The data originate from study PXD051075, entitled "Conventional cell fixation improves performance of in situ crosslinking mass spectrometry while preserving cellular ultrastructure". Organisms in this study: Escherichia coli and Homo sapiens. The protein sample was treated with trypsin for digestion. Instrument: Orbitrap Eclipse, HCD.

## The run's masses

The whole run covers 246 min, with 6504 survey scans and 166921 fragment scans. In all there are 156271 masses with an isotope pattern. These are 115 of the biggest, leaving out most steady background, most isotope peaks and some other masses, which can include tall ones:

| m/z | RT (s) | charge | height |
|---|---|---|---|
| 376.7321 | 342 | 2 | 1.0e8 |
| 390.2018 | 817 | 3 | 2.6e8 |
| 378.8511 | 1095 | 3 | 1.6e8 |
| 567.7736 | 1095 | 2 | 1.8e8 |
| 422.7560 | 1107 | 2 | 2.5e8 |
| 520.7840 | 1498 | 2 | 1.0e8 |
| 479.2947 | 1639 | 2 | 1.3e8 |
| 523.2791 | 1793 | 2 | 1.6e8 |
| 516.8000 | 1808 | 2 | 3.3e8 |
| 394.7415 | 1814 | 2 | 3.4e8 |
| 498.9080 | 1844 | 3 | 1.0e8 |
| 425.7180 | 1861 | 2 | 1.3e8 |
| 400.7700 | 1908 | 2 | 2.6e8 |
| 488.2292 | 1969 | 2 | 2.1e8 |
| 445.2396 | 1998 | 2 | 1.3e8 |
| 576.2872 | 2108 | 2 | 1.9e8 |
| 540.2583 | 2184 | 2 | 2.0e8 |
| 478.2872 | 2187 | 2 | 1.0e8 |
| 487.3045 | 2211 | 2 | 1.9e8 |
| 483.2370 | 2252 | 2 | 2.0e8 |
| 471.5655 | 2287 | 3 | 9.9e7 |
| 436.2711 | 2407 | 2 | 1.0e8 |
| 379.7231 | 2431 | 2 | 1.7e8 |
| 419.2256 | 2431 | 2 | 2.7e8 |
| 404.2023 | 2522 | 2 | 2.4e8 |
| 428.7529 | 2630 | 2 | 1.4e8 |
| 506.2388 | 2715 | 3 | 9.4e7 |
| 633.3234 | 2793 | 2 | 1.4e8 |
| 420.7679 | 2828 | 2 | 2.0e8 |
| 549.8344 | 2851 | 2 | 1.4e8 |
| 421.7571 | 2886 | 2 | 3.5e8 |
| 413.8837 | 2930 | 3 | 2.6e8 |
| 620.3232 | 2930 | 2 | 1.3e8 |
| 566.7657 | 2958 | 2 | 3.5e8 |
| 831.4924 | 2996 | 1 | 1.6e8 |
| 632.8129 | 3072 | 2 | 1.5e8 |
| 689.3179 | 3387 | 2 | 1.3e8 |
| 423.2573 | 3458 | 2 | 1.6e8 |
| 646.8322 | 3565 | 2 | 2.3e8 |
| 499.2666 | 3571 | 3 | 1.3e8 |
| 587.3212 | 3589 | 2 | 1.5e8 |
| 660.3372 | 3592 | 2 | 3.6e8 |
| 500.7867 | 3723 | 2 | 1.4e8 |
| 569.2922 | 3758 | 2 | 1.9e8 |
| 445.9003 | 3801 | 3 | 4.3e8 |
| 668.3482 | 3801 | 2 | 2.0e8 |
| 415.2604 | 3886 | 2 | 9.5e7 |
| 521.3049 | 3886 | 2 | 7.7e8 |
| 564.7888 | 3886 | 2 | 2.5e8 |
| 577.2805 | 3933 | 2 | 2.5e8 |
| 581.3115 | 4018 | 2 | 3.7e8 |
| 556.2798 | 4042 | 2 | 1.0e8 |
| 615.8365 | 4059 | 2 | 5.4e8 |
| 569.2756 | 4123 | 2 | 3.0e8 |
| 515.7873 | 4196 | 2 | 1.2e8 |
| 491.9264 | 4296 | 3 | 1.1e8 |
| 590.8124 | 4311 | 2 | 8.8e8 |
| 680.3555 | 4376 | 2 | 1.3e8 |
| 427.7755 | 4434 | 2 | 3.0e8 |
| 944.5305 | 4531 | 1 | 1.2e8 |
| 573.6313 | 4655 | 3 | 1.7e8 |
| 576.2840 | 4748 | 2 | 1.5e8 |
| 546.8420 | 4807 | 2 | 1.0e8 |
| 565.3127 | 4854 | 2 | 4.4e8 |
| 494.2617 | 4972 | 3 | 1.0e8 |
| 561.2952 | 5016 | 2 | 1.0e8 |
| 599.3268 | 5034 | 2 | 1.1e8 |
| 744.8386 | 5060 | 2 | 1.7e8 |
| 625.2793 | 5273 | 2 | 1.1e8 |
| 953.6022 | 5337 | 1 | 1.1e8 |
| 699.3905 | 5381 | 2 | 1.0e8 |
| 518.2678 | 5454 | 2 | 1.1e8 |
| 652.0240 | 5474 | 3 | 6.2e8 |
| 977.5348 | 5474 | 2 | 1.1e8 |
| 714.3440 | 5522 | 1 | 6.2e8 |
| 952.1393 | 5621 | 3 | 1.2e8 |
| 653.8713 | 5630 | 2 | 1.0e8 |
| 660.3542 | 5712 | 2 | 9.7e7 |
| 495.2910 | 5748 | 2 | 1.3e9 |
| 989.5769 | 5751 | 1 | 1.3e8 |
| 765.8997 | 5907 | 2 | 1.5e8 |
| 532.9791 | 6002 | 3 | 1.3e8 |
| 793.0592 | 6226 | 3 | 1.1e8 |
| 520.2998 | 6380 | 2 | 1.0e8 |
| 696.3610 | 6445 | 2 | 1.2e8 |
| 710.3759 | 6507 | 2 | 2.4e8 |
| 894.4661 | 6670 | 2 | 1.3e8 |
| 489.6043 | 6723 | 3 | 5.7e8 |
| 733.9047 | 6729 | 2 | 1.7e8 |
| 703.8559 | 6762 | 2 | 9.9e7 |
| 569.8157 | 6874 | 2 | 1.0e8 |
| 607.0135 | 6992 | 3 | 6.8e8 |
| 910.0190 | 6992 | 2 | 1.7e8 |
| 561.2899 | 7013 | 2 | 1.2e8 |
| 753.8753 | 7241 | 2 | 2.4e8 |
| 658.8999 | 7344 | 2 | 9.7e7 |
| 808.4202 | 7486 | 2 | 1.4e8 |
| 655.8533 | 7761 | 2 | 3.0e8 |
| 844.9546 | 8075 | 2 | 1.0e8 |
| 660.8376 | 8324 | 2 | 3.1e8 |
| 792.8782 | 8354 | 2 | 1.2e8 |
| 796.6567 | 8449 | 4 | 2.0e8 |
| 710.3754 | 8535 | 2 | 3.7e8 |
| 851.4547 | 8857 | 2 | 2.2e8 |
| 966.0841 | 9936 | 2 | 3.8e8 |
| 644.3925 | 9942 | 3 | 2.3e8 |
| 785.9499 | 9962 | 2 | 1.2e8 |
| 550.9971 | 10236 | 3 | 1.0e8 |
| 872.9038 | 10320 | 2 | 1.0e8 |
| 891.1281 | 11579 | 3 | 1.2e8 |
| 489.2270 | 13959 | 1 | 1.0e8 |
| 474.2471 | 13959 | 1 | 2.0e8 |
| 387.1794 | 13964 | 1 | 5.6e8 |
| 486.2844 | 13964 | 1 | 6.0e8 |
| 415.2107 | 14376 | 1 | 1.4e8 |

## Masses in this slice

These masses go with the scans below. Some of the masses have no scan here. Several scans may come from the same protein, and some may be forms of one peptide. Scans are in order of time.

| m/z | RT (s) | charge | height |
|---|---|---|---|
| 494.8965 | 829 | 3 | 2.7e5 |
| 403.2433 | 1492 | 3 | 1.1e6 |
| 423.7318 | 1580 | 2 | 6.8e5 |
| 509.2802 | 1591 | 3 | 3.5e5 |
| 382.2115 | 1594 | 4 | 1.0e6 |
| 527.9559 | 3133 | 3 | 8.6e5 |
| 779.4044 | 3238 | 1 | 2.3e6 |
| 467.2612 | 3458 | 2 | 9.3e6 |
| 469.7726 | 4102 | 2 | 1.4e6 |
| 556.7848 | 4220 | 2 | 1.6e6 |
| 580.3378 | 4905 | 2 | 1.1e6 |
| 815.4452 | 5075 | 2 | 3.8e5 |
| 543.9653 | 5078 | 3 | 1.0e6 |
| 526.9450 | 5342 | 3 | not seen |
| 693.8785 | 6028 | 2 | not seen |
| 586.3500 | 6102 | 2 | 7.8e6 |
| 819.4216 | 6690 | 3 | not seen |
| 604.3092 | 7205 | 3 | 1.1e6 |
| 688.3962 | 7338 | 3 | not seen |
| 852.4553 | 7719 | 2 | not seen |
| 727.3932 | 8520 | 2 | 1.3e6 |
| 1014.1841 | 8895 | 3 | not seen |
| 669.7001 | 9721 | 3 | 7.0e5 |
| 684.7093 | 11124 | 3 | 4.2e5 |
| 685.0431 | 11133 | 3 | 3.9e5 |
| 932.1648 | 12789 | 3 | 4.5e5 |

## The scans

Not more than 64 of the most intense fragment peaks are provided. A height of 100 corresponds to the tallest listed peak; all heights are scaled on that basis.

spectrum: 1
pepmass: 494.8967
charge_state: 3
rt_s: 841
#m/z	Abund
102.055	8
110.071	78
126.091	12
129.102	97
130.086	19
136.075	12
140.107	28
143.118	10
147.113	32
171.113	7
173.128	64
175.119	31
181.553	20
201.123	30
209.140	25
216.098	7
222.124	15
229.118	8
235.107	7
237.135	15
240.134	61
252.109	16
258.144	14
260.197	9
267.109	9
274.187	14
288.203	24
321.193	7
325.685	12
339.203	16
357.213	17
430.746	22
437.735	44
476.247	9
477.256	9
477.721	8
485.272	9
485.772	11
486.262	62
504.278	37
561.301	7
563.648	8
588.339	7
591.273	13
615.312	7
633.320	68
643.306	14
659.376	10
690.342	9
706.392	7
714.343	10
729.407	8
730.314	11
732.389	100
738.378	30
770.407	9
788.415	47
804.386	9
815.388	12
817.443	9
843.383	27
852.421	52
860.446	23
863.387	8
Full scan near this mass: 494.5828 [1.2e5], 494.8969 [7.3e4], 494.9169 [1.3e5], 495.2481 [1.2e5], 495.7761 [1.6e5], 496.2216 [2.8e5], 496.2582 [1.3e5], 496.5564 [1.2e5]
Peak identities: none made
Ranked matches: no peptide assigned

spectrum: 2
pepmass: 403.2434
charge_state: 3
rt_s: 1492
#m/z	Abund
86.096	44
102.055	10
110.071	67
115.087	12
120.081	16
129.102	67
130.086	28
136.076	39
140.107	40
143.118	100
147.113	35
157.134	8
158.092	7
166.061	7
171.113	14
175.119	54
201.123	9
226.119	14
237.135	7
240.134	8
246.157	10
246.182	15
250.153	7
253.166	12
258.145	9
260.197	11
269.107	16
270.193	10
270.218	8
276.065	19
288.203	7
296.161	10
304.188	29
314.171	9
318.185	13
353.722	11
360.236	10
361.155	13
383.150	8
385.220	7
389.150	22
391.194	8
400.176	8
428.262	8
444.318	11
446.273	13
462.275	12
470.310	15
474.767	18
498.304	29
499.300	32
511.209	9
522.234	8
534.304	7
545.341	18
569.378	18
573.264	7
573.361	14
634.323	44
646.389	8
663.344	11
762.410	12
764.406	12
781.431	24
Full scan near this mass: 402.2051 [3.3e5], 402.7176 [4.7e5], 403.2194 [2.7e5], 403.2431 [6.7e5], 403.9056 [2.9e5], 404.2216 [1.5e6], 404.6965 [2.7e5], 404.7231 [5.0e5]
Peak identities: 147.113 -> y1, 260.197 -> y2, 444.318 -> y3, 573.361 -> y4, 270.193 -> b2, 498.304 -> b4, 318.185 -> b5^2, 764.406 -> b6, 474.767 -> b7^2, 129.102 -> y1-H2O, 130.086 -> y1-NH3, 253.166 -> b2-NH3, 470.310 -> a4, 385.220 -> internal RVE, 86.096 -> L/I immonium, 102.055 -> E immonium, 110.071 -> H immonium
Ranked matches: {"LRVEHEK[Propionyl]LK": 0.90}
Source protein: Kinesin-1 heavy chain (KIF5B, P33176)

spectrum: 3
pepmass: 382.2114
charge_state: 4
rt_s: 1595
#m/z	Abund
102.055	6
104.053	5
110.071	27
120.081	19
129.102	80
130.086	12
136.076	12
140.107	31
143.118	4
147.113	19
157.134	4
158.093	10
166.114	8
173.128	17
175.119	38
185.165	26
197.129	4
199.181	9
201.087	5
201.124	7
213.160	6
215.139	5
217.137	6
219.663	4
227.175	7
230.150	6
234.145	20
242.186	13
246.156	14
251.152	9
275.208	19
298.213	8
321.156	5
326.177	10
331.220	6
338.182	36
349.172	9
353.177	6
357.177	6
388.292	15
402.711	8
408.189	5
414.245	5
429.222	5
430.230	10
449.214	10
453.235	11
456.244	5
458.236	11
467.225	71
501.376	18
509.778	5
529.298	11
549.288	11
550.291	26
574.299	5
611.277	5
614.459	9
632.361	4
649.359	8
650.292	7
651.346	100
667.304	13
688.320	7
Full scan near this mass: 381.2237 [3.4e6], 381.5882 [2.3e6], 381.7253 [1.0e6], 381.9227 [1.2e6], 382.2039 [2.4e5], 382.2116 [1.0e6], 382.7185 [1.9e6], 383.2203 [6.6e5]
Peak identities: 175.119 -> y1, 331.220 -> y2, 166.114 -> y2^2, 353.177 -> y5^2, 402.711 -> y6^2, 453.235 -> y7^2, 509.778 -> y8^2, 242.186 -> b2, 158.093 -> y1-NH3, 429.222 -> y3-NH3, 688.320 -> y5-NH3, 102.055 -> E immonium, 104.053 -> M immonium, 110.071 -> H immonium
Ranked matches: {"KLHELTVMQDRR": 0.99}
Source protein: Kinesin-1 heavy chain (KIF5B, P33176)
Likely interfering peptide: TKEAVLLLKK/3 at m/z 381.59, with 147.113 -> y1, 230.150 -> b2, 275.208 -> y2, 388.292 -> y3, 430.230 -> b4, 501.376 -> y4, 529.298 -> b5, 614.459 -> y5

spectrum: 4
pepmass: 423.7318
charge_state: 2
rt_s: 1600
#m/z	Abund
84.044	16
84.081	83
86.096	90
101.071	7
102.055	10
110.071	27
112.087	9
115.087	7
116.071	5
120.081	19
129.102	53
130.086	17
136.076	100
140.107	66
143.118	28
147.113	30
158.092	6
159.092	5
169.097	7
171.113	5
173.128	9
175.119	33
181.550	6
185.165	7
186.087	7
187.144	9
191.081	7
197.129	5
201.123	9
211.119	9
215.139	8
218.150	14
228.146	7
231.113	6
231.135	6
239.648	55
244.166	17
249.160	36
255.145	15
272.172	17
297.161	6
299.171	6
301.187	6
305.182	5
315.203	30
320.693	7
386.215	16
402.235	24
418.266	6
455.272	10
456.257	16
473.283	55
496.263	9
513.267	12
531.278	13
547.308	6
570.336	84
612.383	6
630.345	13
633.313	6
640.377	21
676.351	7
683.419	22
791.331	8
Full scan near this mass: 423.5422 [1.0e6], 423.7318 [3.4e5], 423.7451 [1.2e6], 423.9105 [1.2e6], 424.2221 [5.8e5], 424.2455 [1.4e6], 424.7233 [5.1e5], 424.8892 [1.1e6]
Peak identities: 147.113 -> y1, 218.150 -> y2, 418.266 -> y4, 547.308 -> y5, 676.351 -> y6, 171.113 -> b2, 129.102 -> y1-H2O, 130.086 -> y1-NH3, 201.123 -> y2-NH3, 386.215 -> y7-H2O^2, 143.118 -> a2, 84.044 -> E-H2O immonium, 84.081 -> K-NH3 immonium, 86.096 -> L/I immonium, 102.055 -> E immonium
Ranked matches: {"GLEETVAK": 0.95}
Source protein: Kinesin-1 heavy chain (KIF5B, P33176)

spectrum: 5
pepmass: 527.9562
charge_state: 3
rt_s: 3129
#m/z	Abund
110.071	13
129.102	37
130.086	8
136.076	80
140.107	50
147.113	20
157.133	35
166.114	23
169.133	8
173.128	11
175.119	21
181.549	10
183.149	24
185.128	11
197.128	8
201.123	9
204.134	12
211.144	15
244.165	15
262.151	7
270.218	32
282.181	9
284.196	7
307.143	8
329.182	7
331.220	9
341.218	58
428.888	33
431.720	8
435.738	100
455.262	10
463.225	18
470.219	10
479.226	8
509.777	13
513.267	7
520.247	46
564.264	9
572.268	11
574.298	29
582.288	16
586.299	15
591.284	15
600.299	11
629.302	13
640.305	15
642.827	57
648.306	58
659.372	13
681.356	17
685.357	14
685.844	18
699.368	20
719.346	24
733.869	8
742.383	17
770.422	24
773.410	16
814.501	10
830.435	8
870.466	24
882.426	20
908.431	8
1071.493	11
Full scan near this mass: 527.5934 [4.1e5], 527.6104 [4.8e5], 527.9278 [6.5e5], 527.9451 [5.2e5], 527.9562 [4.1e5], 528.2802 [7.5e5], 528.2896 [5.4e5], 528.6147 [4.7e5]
Relative to scan 3, this peptide measures about 56.03 Da heavier. Recurring here: that scan's y1, y2, y2^2 and y8^2.
Peak identities: 175.119 -> y1, 331.220 -> y2, 166.114 -> y2^2, 509.777 -> y8^2, 642.827 -> y10^2, 428.888 -> y10^3, 699.368 -> y11^2, 157.133 -> a1, 270.218 -> a2, 110.071 -> H immonium
Ranked matches: {"K[Propionyl]LHELTVMQDRR": 0.60, "[Propionyl]-KLHELTVMQDRR": 0.05}
The doubt is over which residue is modified.
Source protein: Kinesin-1 heavy chain (KIF5B, P33176), if the peptide is right

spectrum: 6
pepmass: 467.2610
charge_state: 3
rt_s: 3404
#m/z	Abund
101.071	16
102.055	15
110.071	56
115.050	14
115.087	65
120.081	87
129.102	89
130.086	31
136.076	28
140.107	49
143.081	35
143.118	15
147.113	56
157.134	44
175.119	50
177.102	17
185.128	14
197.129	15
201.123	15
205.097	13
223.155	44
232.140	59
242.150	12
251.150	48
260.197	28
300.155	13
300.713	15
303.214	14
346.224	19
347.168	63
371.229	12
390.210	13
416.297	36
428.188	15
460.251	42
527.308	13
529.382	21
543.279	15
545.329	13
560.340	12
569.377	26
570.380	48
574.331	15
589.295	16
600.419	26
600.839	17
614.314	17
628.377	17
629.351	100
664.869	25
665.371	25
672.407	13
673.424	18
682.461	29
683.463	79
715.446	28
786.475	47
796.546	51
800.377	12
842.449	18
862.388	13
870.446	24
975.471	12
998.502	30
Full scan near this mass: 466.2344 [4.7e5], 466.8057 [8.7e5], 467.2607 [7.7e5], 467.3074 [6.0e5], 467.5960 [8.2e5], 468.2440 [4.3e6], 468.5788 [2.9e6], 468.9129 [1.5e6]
Peak identities: 147.113 -> y1, 260.197 -> y2, 527.308 -> y9^2, 600.839 -> y10^2, 629.351 -> y11^2, 664.869 -> y12^2, 143.081 -> b2, 347.168 -> b4, 129.102 -> y1-H2O, 130.086 -> y1-NH3, 371.229 -> y3-NH3, 115.087 -> a2, 101.071 -> Q immonium, 102.055 -> E immonium, 120.081 -> F immonium, 665.371 -> y12^2 13C
Ranked matches: {"AAGFERPSPVQLK": 0.99}
Source protein: Probable ATP-dependent RNA helicase DDX20 (DDX20, Q9UHI6)

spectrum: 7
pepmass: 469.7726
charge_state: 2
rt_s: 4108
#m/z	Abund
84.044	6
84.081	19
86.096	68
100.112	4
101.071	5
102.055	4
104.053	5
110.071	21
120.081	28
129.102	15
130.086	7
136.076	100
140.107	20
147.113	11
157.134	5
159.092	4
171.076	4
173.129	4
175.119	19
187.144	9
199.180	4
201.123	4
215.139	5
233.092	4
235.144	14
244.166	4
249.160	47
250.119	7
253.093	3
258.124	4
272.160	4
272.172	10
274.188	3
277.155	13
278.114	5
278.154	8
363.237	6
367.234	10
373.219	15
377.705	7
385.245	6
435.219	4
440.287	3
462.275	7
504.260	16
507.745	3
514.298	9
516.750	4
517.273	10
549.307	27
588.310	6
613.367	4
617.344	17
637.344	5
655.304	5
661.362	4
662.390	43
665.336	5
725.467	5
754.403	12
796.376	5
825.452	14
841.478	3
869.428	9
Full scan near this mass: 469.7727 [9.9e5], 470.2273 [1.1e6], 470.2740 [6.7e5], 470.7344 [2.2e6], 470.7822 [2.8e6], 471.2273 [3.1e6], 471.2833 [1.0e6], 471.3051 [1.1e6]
Peak identities: 147.113 -> y1, 278.154 -> y2, 462.275 -> y3, 549.307 -> y4, 662.390 -> y5, 825.452 -> y6, 277.155 -> b2, 129.102 -> y1-H2O, 130.086 -> y1-NH3, 249.160 -> a2, 173.129 -> internal IS-CO, 201.123 -> internal IS, 244.166 -> internal SK[Propionyl]-CO, 272.160 -> internal SK[Propionyl], 367.234 -> internal ISK[Propionyl]-H2O, 385.245 -> internal ISK[Propionyl], 84.081 -> K-NH3 immonium, 86.096 -> L/I immonium, 104.053 -> M immonium, 136.076 -> Y immonium
Ranked matches: {"LYISK[Propionyl]MK": 0.90}
Source protein: Kinesin-1 heavy chain (KIF5B, P33176) (or a close relative)

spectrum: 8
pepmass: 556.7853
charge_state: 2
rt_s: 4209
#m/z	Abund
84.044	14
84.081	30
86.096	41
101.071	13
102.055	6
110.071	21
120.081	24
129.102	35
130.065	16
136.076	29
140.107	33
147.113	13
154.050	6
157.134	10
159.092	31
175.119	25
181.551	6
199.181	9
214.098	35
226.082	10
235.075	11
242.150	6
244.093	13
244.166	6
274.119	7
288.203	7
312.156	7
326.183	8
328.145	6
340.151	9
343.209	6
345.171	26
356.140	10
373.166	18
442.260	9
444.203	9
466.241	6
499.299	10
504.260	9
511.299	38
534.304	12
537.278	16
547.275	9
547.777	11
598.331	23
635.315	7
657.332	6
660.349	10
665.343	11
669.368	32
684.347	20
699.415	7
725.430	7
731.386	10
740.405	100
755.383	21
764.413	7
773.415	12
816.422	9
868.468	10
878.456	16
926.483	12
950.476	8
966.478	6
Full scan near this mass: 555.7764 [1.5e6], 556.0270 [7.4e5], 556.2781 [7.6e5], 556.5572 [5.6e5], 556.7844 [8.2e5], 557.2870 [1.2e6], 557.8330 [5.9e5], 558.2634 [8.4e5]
Peak identities: 175.119 -> y1, 343.209 -> y3, 511.299 -> y5, 598.331 -> y6, 669.368 -> y7, 740.405 -> y8, 926.483 -> y9, 373.166 -> b2, 444.203 -> b3, 326.183 -> y3-NH3, 345.171 -> a2, 547.777 -> prec-H2O^2, 159.092 -> W immonium
Ranked matches: {"WWAASPAPAR": 0.99}
Source protein: LEM domain-containing protein 2 (LEMD2, Q8NC56)
Likely interfering peptide: QDIAFAYQR/2 at m/z 556.28, with 244.093 -> b2, 466.241 -> y3, 537.278 -> y4, 684.347 -> y5, 755.383 -> y6, 868.468 -> y7

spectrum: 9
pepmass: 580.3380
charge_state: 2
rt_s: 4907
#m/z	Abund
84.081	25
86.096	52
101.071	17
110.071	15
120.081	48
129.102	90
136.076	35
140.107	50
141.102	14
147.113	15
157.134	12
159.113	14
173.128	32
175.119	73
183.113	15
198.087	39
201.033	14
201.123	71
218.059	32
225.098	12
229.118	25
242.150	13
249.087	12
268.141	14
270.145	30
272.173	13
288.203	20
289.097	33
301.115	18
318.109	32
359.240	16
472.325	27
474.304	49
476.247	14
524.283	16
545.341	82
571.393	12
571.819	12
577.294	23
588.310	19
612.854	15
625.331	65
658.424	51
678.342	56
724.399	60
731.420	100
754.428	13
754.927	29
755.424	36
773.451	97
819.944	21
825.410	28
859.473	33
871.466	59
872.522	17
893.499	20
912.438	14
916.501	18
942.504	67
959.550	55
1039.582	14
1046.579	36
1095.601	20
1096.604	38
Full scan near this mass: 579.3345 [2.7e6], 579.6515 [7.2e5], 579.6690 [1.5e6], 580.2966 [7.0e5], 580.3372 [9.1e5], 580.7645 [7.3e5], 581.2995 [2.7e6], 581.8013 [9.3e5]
Peak identities: 175.119 -> y1, 359.240 -> y2, 472.325 -> y3, 571.393 -> y4, 658.424 -> y5, 773.451 -> y6, 872.522 -> y7, 959.550 -> y8, 1046.579 -> y9, 201.123 -> b2, 183.113 -> b2-H2O, 270.145 -> b3-H2O, 173.128 -> a2, 571.819 -> prec-NH3^2, 86.096 -> L/I immonium
Ranked matches: {"LSSVDSVLK[Propionyl]R": 0.90}
Source protein: Nck-associated protein 1 (NCKAP1, Q9Y2A7)

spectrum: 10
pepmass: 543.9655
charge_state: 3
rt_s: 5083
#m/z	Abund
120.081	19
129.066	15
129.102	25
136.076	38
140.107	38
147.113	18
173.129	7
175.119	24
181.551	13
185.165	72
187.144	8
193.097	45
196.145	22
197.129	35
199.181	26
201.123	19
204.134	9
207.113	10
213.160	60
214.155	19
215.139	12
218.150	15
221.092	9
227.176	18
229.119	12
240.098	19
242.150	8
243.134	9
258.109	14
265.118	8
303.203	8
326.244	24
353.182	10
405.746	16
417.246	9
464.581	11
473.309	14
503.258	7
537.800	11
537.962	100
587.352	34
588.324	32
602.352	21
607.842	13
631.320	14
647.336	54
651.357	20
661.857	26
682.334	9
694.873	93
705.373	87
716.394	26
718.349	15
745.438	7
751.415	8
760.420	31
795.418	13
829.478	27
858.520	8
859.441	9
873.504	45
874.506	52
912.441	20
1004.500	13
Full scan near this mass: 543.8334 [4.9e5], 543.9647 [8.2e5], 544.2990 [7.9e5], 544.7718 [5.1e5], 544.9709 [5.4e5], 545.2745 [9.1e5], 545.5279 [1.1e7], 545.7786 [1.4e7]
Peak identities: 147.113 -> y1, 218.150 -> y2, 473.309 -> y4, 602.352 -> y5, 607.842 -> y10^2, 651.357 -> y11^2, 694.873 -> y12^2, 751.415 -> y13^2, 242.150 -> b2, 129.102 -> y1-H2O, 201.123 -> y2-NH3, 912.441 -> b8-NH3, 214.155 -> a2, 537.962 -> prec-H2O^3
Ranked matches: {"QISSLRDEVEAK[Propionyl]AK": 0.85}
Source protein: Kinesin-1 heavy chain (KIF5B, P33176)

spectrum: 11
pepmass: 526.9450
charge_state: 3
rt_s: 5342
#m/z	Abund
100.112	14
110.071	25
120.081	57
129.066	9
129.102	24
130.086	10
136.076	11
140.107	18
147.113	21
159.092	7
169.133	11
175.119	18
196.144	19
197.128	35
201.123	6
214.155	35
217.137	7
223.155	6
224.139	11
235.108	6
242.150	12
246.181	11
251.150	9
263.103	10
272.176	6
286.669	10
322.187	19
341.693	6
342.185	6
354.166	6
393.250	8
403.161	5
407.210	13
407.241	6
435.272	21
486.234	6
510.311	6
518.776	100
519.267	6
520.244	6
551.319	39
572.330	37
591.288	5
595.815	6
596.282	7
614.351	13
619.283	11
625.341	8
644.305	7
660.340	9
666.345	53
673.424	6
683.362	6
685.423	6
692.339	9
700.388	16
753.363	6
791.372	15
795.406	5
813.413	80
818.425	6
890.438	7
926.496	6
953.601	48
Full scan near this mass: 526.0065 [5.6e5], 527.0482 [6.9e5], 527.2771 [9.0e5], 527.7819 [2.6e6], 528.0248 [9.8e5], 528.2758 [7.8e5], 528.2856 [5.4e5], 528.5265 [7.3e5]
Peak identities: none made
Ranked matches: no peptide assigned

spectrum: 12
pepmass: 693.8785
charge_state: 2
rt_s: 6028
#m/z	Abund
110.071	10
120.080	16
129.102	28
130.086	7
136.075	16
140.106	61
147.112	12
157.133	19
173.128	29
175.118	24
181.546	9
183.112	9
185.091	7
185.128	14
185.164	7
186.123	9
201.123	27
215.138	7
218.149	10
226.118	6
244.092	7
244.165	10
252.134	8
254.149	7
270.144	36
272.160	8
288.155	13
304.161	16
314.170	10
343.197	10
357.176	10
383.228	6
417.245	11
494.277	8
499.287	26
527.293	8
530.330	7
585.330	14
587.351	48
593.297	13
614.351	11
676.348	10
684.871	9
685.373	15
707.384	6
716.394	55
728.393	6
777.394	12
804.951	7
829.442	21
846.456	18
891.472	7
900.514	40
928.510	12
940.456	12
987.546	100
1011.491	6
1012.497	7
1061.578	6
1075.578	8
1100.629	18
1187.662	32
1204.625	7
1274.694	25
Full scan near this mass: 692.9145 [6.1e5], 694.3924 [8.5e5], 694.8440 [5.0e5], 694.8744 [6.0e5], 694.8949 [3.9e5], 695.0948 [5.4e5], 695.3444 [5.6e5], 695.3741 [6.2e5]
Peak identities: 147.112 -> y1, 218.149 -> y2, 676.348 -> y6, 846.456 -> y8, 244.092 -> b2, 357.176 -> b3, 129.102 -> y1-H2O, 130.086 -> y1-NH3, 201.123 -> y2-NH3, 684.871 -> prec-H2O^2
Ranked matches: {"QDLK[Propionyl]GLEETVAK": 0.40}
Source protein: Kinesin-1 heavy chain (KIF5B, P33176), if the peptide is right

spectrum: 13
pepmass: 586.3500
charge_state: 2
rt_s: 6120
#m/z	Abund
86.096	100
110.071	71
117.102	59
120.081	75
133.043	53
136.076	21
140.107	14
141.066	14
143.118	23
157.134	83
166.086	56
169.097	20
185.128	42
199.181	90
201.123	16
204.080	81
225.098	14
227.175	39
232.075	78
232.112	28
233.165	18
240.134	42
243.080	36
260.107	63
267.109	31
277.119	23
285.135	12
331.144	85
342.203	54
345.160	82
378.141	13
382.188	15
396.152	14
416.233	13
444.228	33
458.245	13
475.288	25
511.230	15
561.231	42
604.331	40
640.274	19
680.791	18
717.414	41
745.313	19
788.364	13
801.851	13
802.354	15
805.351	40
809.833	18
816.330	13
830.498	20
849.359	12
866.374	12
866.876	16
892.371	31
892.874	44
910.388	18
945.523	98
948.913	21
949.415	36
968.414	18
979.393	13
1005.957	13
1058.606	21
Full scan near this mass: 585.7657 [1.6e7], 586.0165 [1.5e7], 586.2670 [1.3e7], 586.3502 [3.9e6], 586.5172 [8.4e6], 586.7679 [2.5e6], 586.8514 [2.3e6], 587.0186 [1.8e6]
Peak identities: 604.331 -> y5, 717.414 -> y6, 830.498 -> y7, 1058.606 -> y9, 342.203 -> b3, 201.123 -> a2, 86.096 -> L/I immonium
Ranked matches: {"LDILISELQK": 0.60, "LIDLISELQK": 0.30}
The peaks leave doubt about the order of one residue pair.
Source protein: Uncharacterized protein (ECs_5703, A0A2Z6FL91, Escherichia coli), if the peptide is right

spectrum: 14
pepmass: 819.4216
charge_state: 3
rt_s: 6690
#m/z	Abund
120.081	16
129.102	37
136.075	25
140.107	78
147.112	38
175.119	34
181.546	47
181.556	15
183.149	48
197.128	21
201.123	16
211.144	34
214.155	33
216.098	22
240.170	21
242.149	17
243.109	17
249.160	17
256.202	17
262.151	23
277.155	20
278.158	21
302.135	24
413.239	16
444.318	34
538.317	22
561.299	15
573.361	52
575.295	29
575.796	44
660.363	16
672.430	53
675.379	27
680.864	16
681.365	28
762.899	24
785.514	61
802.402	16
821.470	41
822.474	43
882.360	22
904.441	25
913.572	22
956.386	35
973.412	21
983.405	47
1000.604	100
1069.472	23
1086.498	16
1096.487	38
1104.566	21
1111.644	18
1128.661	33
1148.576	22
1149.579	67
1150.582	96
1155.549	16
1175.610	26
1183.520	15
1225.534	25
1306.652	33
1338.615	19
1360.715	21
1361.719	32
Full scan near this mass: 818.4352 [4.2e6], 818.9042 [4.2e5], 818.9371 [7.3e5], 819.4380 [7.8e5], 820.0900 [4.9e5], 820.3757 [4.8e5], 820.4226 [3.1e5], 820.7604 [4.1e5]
Peak identities: 147.112 -> y1, 444.318 -> y3, 573.361 -> y4, 672.430 -> y5, 785.514 -> y6, 913.572 -> y7, 1000.604 -> y8, 1128.661 -> y9, 242.149 -> b2, 973.412 -> b8, 1086.498 -> b9, 129.102 -> y1-H2O, 1111.644 -> y9-NH3, 956.386 -> b8-NH3, 1069.472 -> b9-NH3, 1183.520 -> b10-NH3, 214.155 -> a2, 413.239 -> internal VEK[Propionyl]
Ranked matches: {"QLDDKDEEINQQSQLVEK[Propionyl]LK": 0.90}
Source protein: Kinesin-1 heavy chain (KIF5B, P33176)

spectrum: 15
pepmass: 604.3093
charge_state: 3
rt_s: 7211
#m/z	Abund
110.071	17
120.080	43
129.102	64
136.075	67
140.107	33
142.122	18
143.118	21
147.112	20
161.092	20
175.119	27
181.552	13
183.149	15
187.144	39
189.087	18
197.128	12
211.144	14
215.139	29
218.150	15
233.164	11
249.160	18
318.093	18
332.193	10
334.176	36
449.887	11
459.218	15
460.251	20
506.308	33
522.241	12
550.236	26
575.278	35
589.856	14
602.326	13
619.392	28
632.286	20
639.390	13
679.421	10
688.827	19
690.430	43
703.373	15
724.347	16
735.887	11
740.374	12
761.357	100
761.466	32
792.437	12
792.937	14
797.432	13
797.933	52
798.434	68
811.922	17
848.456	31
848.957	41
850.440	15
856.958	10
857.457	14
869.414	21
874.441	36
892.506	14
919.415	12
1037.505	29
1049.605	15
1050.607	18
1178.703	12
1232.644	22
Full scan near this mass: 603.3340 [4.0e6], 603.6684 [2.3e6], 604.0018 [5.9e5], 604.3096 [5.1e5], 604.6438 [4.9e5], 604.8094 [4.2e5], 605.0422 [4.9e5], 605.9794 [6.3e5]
Peak identities: 175.119 -> y1, 506.308 -> y3, 619.392 -> y4, 690.430 -> y5, 761.466 -> y6, 892.506 -> y7, 1232.644 -> y10, 811.922 -> y13^2, 189.087 -> b2, 919.415 -> b8, 161.092 -> a2, 120.080 -> F immonium
Ranked matches: {"TSFDKPDQMAALFK[Propionyl]R": 0.90}
Source protein: Nck-associated protein 1 (NCKAP1, Q9Y2A7)

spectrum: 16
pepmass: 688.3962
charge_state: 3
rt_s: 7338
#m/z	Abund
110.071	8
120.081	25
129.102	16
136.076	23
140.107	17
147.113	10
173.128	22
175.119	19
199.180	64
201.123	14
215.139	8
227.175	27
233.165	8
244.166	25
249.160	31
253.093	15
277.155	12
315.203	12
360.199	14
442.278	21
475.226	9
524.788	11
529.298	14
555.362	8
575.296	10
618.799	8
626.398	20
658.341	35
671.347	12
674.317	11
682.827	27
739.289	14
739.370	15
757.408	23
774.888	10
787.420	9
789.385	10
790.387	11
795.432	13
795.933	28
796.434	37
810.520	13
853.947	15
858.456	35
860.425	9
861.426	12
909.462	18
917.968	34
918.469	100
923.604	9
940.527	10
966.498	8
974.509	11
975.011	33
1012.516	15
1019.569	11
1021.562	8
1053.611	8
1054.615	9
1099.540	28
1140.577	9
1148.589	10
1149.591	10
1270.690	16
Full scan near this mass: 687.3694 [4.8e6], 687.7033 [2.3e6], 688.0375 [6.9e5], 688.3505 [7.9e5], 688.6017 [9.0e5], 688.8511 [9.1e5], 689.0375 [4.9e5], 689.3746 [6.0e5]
Peak identities: 175.119 -> y1, 442.278 -> y4, 555.362 -> y5, 626.398 -> y6, 810.520 -> y7, 923.604 -> y8, 1012.516 -> b10, 1140.577 -> b11, 120.081 -> F immonium
Ranked matches: {"AAGFERPSPVQLK[Propionyl]AIPLGR": 0.40}
Source protein: Probable ATP-dependent RNA helicase DDX20 (DDX20, Q9UHI6), if the peptide is right

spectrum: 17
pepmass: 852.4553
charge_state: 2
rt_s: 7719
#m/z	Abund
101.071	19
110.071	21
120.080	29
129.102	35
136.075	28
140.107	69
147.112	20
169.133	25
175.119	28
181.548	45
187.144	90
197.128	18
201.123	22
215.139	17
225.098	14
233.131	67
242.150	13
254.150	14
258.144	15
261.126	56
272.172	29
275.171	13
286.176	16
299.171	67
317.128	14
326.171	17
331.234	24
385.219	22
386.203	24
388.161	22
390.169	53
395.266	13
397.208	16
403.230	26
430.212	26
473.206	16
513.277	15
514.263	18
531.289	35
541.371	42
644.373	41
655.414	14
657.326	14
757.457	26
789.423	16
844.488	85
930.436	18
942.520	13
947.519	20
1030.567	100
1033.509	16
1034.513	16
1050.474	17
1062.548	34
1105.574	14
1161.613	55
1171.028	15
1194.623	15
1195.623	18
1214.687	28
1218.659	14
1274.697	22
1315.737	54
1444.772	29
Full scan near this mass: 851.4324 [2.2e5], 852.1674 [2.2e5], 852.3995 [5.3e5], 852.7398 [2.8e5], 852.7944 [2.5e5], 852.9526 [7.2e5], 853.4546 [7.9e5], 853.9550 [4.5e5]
Peak identities: 147.112 -> y1, 331.234 -> y2, 541.371 -> y4, 655.414 -> y5, 947.519 -> y7, 1062.548 -> y8, 1161.613 -> y9, 1274.697 -> y10, 299.171 -> b3, 430.212 -> b4, 129.102 -> y1-H2O, 101.071 -> Q immonium, 136.075 -> Y immonium
Ranked matches: {"LGQMIVDYENPLK[Propionyl]K": 0.90}
Source protein: Nck-associated protein 1 (NCKAP1, Q9Y2A7)

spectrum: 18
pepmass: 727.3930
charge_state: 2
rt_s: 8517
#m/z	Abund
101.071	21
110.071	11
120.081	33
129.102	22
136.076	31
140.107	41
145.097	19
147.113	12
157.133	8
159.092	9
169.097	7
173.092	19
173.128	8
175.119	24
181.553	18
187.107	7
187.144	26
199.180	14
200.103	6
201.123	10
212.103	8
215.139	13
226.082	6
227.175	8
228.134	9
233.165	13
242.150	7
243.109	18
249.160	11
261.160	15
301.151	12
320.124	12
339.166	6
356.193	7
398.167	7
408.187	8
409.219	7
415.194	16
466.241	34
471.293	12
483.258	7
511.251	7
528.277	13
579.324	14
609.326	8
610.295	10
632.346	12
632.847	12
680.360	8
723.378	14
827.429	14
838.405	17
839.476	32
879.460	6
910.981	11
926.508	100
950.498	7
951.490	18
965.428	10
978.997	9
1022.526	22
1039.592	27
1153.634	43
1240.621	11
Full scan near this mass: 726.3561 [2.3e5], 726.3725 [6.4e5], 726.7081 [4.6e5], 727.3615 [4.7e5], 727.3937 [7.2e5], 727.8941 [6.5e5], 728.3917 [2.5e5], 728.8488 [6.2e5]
Peak identities: 175.119 -> y1, 409.219 -> y3, 466.241 -> y4, 579.324 -> y5, 839.476 -> y7, 926.508 -> y8, 1039.592 -> y9, 1153.634 -> y10, 173.092 -> b2, 301.151 -> b3, 415.194 -> b4, 528.277 -> b5, 632.346 -> y11-H2O^2, 398.167 -> b4-NH3, 511.251 -> b5-NH3, 145.097 -> a2, 173.128 -> internal LS-CO, 200.103 -> internal AQ, 201.123 -> internal LS, 228.134 -> internal NL, 233.165 -> internal IF-CO, 243.109 -> internal QN, 261.160 -> internal IF, 356.193 -> internal QNL, 101.071 -> Q immonium, 120.081 -> F immonium, 632.847 -> y11-H2O^2 13C
Ranked matches: {"TAQNLSIFLGSFR": 0.99}
Source protein: Protein diaphanous homolog 1 (DIAPH1, O60610)

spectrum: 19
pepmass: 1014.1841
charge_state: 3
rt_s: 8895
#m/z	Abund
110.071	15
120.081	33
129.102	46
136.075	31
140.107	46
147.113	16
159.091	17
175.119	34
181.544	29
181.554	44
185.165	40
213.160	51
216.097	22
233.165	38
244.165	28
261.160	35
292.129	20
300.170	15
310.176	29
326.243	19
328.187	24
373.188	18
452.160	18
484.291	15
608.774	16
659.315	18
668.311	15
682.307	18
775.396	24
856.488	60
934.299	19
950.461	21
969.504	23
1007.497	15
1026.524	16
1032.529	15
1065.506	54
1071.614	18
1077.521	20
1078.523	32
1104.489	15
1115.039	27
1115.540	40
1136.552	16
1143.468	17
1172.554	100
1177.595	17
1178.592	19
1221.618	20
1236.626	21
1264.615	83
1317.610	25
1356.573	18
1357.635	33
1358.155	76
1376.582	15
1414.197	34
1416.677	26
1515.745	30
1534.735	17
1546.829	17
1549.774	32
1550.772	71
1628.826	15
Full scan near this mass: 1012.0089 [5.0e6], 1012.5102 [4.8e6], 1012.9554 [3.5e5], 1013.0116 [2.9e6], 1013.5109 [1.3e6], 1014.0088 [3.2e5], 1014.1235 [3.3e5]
Peak identities: 175.119 -> y1, 950.461 -> y16^2, 1065.506 -> y18^2, 1115.039 -> y19^2, 1172.554 -> y20^2, 1264.615 -> y21^2, 1414.197 -> y23^2, 213.160 -> b2, 326.243 -> b3, 484.291 -> y4-NH3, 1026.524 -> y8-NH3, 185.165 -> a2, 159.091 -> W immonium, 1115.540 -> y19^2 13C
Ranked matches: {"VILWK[Propionyl]DVTEAEQAEEQARQEEQVVR picked at isotope +1": 0.40}
Source protein: Transducin beta-like protein 3 (TBL3, Q12788), if the peptide is right

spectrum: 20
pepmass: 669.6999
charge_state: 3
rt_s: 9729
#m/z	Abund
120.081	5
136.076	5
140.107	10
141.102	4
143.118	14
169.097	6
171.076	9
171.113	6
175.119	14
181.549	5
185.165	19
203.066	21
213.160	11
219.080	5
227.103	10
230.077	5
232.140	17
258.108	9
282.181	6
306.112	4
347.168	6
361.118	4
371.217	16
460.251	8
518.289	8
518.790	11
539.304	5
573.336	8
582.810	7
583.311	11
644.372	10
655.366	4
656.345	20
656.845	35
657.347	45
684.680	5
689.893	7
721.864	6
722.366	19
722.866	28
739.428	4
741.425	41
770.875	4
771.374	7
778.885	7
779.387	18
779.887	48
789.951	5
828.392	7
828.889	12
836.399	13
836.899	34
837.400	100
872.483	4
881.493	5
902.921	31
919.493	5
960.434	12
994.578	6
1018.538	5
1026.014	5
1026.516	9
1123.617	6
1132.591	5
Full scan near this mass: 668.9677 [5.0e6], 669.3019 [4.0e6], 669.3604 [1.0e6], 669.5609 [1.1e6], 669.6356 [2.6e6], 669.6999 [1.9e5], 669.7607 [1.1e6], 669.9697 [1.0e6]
Peak identities: 175.119 -> y1, 539.304 -> y4, 881.493 -> y7, 994.578 -> y8, 1123.617 -> y9, 689.893 -> y11^2, 739.428 -> y12^2, 789.951 -> y13^2, 171.113 -> b2, 143.118 -> a2
Ranked matches: {"GLEETVAK[Propionyl]ELQTLHNLR": 0.40}
Source protein: Kinesin-1 heavy chain (KIF5B, P33176), if the peptide is right

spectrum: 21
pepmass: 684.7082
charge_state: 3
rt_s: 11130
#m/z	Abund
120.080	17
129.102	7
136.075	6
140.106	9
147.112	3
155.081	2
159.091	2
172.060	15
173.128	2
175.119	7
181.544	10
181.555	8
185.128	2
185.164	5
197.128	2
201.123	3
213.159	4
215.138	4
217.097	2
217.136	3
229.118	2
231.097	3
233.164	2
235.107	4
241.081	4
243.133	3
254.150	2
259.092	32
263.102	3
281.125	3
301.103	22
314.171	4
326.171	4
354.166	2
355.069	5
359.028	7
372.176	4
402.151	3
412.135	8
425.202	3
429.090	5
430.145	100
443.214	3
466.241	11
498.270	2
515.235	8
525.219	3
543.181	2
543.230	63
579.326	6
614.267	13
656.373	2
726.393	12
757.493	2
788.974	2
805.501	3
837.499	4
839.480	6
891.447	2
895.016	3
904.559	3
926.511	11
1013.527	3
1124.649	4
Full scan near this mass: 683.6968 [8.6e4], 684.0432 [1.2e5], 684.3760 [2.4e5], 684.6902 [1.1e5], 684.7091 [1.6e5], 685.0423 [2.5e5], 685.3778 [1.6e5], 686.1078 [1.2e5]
Peak identities: 175.119 -> y1, 466.241 -> y4, 579.326 -> y5, 726.393 -> y6, 839.480 -> y7, 926.511 -> y8, 213.159 -> b2, 1013.527 -> b9, 185.164 -> a2, 120.080 -> F immonium
Ranked matches: {"VLDSK[Propionyl]TAQNLSIFLGSFR": 0.40}
Source protein: Protein diaphanous homolog 1 (DIAPH1, O60610), if the peptide is right

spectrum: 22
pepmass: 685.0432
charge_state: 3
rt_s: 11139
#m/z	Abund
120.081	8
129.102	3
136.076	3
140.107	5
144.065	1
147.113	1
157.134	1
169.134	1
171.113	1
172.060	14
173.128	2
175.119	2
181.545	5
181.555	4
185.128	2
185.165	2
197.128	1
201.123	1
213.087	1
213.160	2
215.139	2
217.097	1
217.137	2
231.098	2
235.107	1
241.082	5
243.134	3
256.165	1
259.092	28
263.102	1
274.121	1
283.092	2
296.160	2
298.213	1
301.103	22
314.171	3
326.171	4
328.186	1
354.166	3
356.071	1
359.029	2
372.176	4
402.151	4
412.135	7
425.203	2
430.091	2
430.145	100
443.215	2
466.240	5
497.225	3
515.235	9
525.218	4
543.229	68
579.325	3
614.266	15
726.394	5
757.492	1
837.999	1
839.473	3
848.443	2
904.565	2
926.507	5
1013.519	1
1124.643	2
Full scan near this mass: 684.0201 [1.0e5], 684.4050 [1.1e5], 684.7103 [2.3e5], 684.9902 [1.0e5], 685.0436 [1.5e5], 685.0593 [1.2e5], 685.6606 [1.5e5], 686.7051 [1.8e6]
Peak identities: 175.119 -> y1, 466.240 -> y4, 579.325 -> y5, 726.394 -> y6, 839.473 -> y7, 926.507 -> y8, 213.160 -> b2, 328.186 -> b3, 1013.519 -> b9, 185.165 -> a2, 120.081 -> F immonium
Ranked matches: {"VLDSK[Propionyl]TAQNLSIFLGSFR picked at isotope +1": 0.40}
Source protein: Protein diaphanous homolog 1 (DIAPH1, O60610), if the peptide is right

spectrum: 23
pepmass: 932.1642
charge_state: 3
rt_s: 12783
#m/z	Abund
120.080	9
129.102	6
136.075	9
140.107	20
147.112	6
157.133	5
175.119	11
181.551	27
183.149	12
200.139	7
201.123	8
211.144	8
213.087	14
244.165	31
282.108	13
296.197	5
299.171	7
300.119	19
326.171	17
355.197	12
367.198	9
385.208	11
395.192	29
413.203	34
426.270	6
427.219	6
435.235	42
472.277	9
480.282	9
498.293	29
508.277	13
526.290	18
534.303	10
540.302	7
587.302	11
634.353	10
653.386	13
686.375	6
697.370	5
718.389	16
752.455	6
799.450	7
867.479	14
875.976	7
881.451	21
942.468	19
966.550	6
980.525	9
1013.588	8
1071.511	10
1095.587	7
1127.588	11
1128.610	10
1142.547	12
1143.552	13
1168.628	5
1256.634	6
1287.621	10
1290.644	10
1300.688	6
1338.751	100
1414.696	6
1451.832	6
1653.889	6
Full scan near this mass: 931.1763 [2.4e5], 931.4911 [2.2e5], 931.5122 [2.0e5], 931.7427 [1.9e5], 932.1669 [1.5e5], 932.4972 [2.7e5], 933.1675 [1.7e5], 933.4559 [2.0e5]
Peak identities: 175.119 -> y1, 435.235 -> y3, 534.303 -> y4, 697.370 -> y5, 942.468 -> y8, 1071.511 -> y9, 1142.547 -> y10, 1168.628 -> b11, 634.353 -> b12^2, 355.197 -> b6-NH3^2, 200.139 -> a2, 385.208 -> internal ALAE, 472.277 -> internal K[Propionyl]SLS, 136.075 -> Y immonium, 1143.552 -> y10 13C
Ranked matches: {"NINK[Propionyl]SLSALGNVISALAEGSTYVPYR picked at isotope +1": 0.40}
Source protein: Kinesin-1 heavy chain (KIF5B, P33176), if the peptide is right

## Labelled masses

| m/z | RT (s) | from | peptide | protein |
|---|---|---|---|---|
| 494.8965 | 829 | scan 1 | no label | - |
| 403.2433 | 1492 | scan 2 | LRVEHEK[Propionyl]LK | KIF5B |
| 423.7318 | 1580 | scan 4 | GLEETVAK | KIF5B |
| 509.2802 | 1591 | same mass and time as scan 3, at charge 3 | KLHELTVMQDRR | KIF5B |
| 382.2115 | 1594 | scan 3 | KLHELTVMQDRR | KIF5B |
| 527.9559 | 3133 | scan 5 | K[Propionyl]LHELTVMQDRR (uncertain) | KIF5B, if the peptide is right |
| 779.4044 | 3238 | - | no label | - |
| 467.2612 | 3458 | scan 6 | AAGFERPSPVQLK | DDX20 |
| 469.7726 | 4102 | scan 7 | LYISK[Propionyl]MK | KIF5B (or a close relative) |
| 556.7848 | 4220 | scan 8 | WWAASPAPAR | LEMD2 |
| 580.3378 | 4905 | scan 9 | LSSVDSVLK[Propionyl]R | NCKAP1 |
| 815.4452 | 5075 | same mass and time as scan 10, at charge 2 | QISSLRDEVEAK[Propionyl]AK | KIF5B |
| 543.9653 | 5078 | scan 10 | QISSLRDEVEAK[Propionyl]AK | KIF5B |
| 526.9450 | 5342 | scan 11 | no label | - |
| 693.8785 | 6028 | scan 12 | QDLK[Propionyl]GLEETVAK (only a guess) | KIF5B, if the peptide is right |
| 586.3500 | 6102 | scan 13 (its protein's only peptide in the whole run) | LDILISELQK (uncertain) | Uncharacterized protein (A0A2Z6FL91), if the peptide is right (rests on one peptide) |
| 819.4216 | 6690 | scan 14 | QLDDKDEEINQQSQLVEK[Propionyl]LK | KIF5B |
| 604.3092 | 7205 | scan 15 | TSFDKPDQMAALFK[Propionyl]R | NCKAP1 |
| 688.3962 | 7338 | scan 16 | AAGFERPSPVQLK[Propionyl]AIPLGR (only a guess) | DDX20, if the peptide is right |
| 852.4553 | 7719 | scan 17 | LGQMIVDYENPLK[Propionyl]K | NCKAP1 |
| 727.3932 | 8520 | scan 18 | TAQNLSIFLGSFR | DIAPH1 |
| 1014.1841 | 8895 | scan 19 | VILWK[Propionyl]DVTEAEQAEEQARQEEQVVR picked at isotope +1 (only a guess) | TBL3, if the peptide is right |
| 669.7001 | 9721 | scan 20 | GLEETVAK[Propionyl]ELQTLHNLR (only a guess) | KIF5B, if the peptide is right |
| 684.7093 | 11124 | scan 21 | VLDSK[Propionyl]TAQNLSIFLGSFR (only a guess) | DIAPH1, if the peptide is right |
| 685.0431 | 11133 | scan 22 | VLDSK[Propionyl]TAQNLSIFLGSFR picked at isotope +1 (only a guess) | DIAPH1, if the peptide is right |
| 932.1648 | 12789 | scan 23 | NINK[Propionyl]SLSALGNVISALAEGSTYVPYR picked at isotope +1 (only a guess) | KIF5B, if the peptide is right |

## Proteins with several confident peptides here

- Scans 2, 3, 4, 7, 10 and 14: 6 peptides of Kinesin-1 heavy chain (KIF5B, P33176). These scans cover residues 431-450, 592-598, 715-728, 747-755, 764-775 and 784-791 of its 963 residues. 1 of the peptides could also come from a close relative. Scans 5, 12, 20 and 23 may belong here too.
- Scans 9, 15 and 17: 3 peptides of Nck-associated protein 1 (NCKAP1, Q9Y2A7). These scans cover residues 178-191 and 882-906 of its 1128 residues.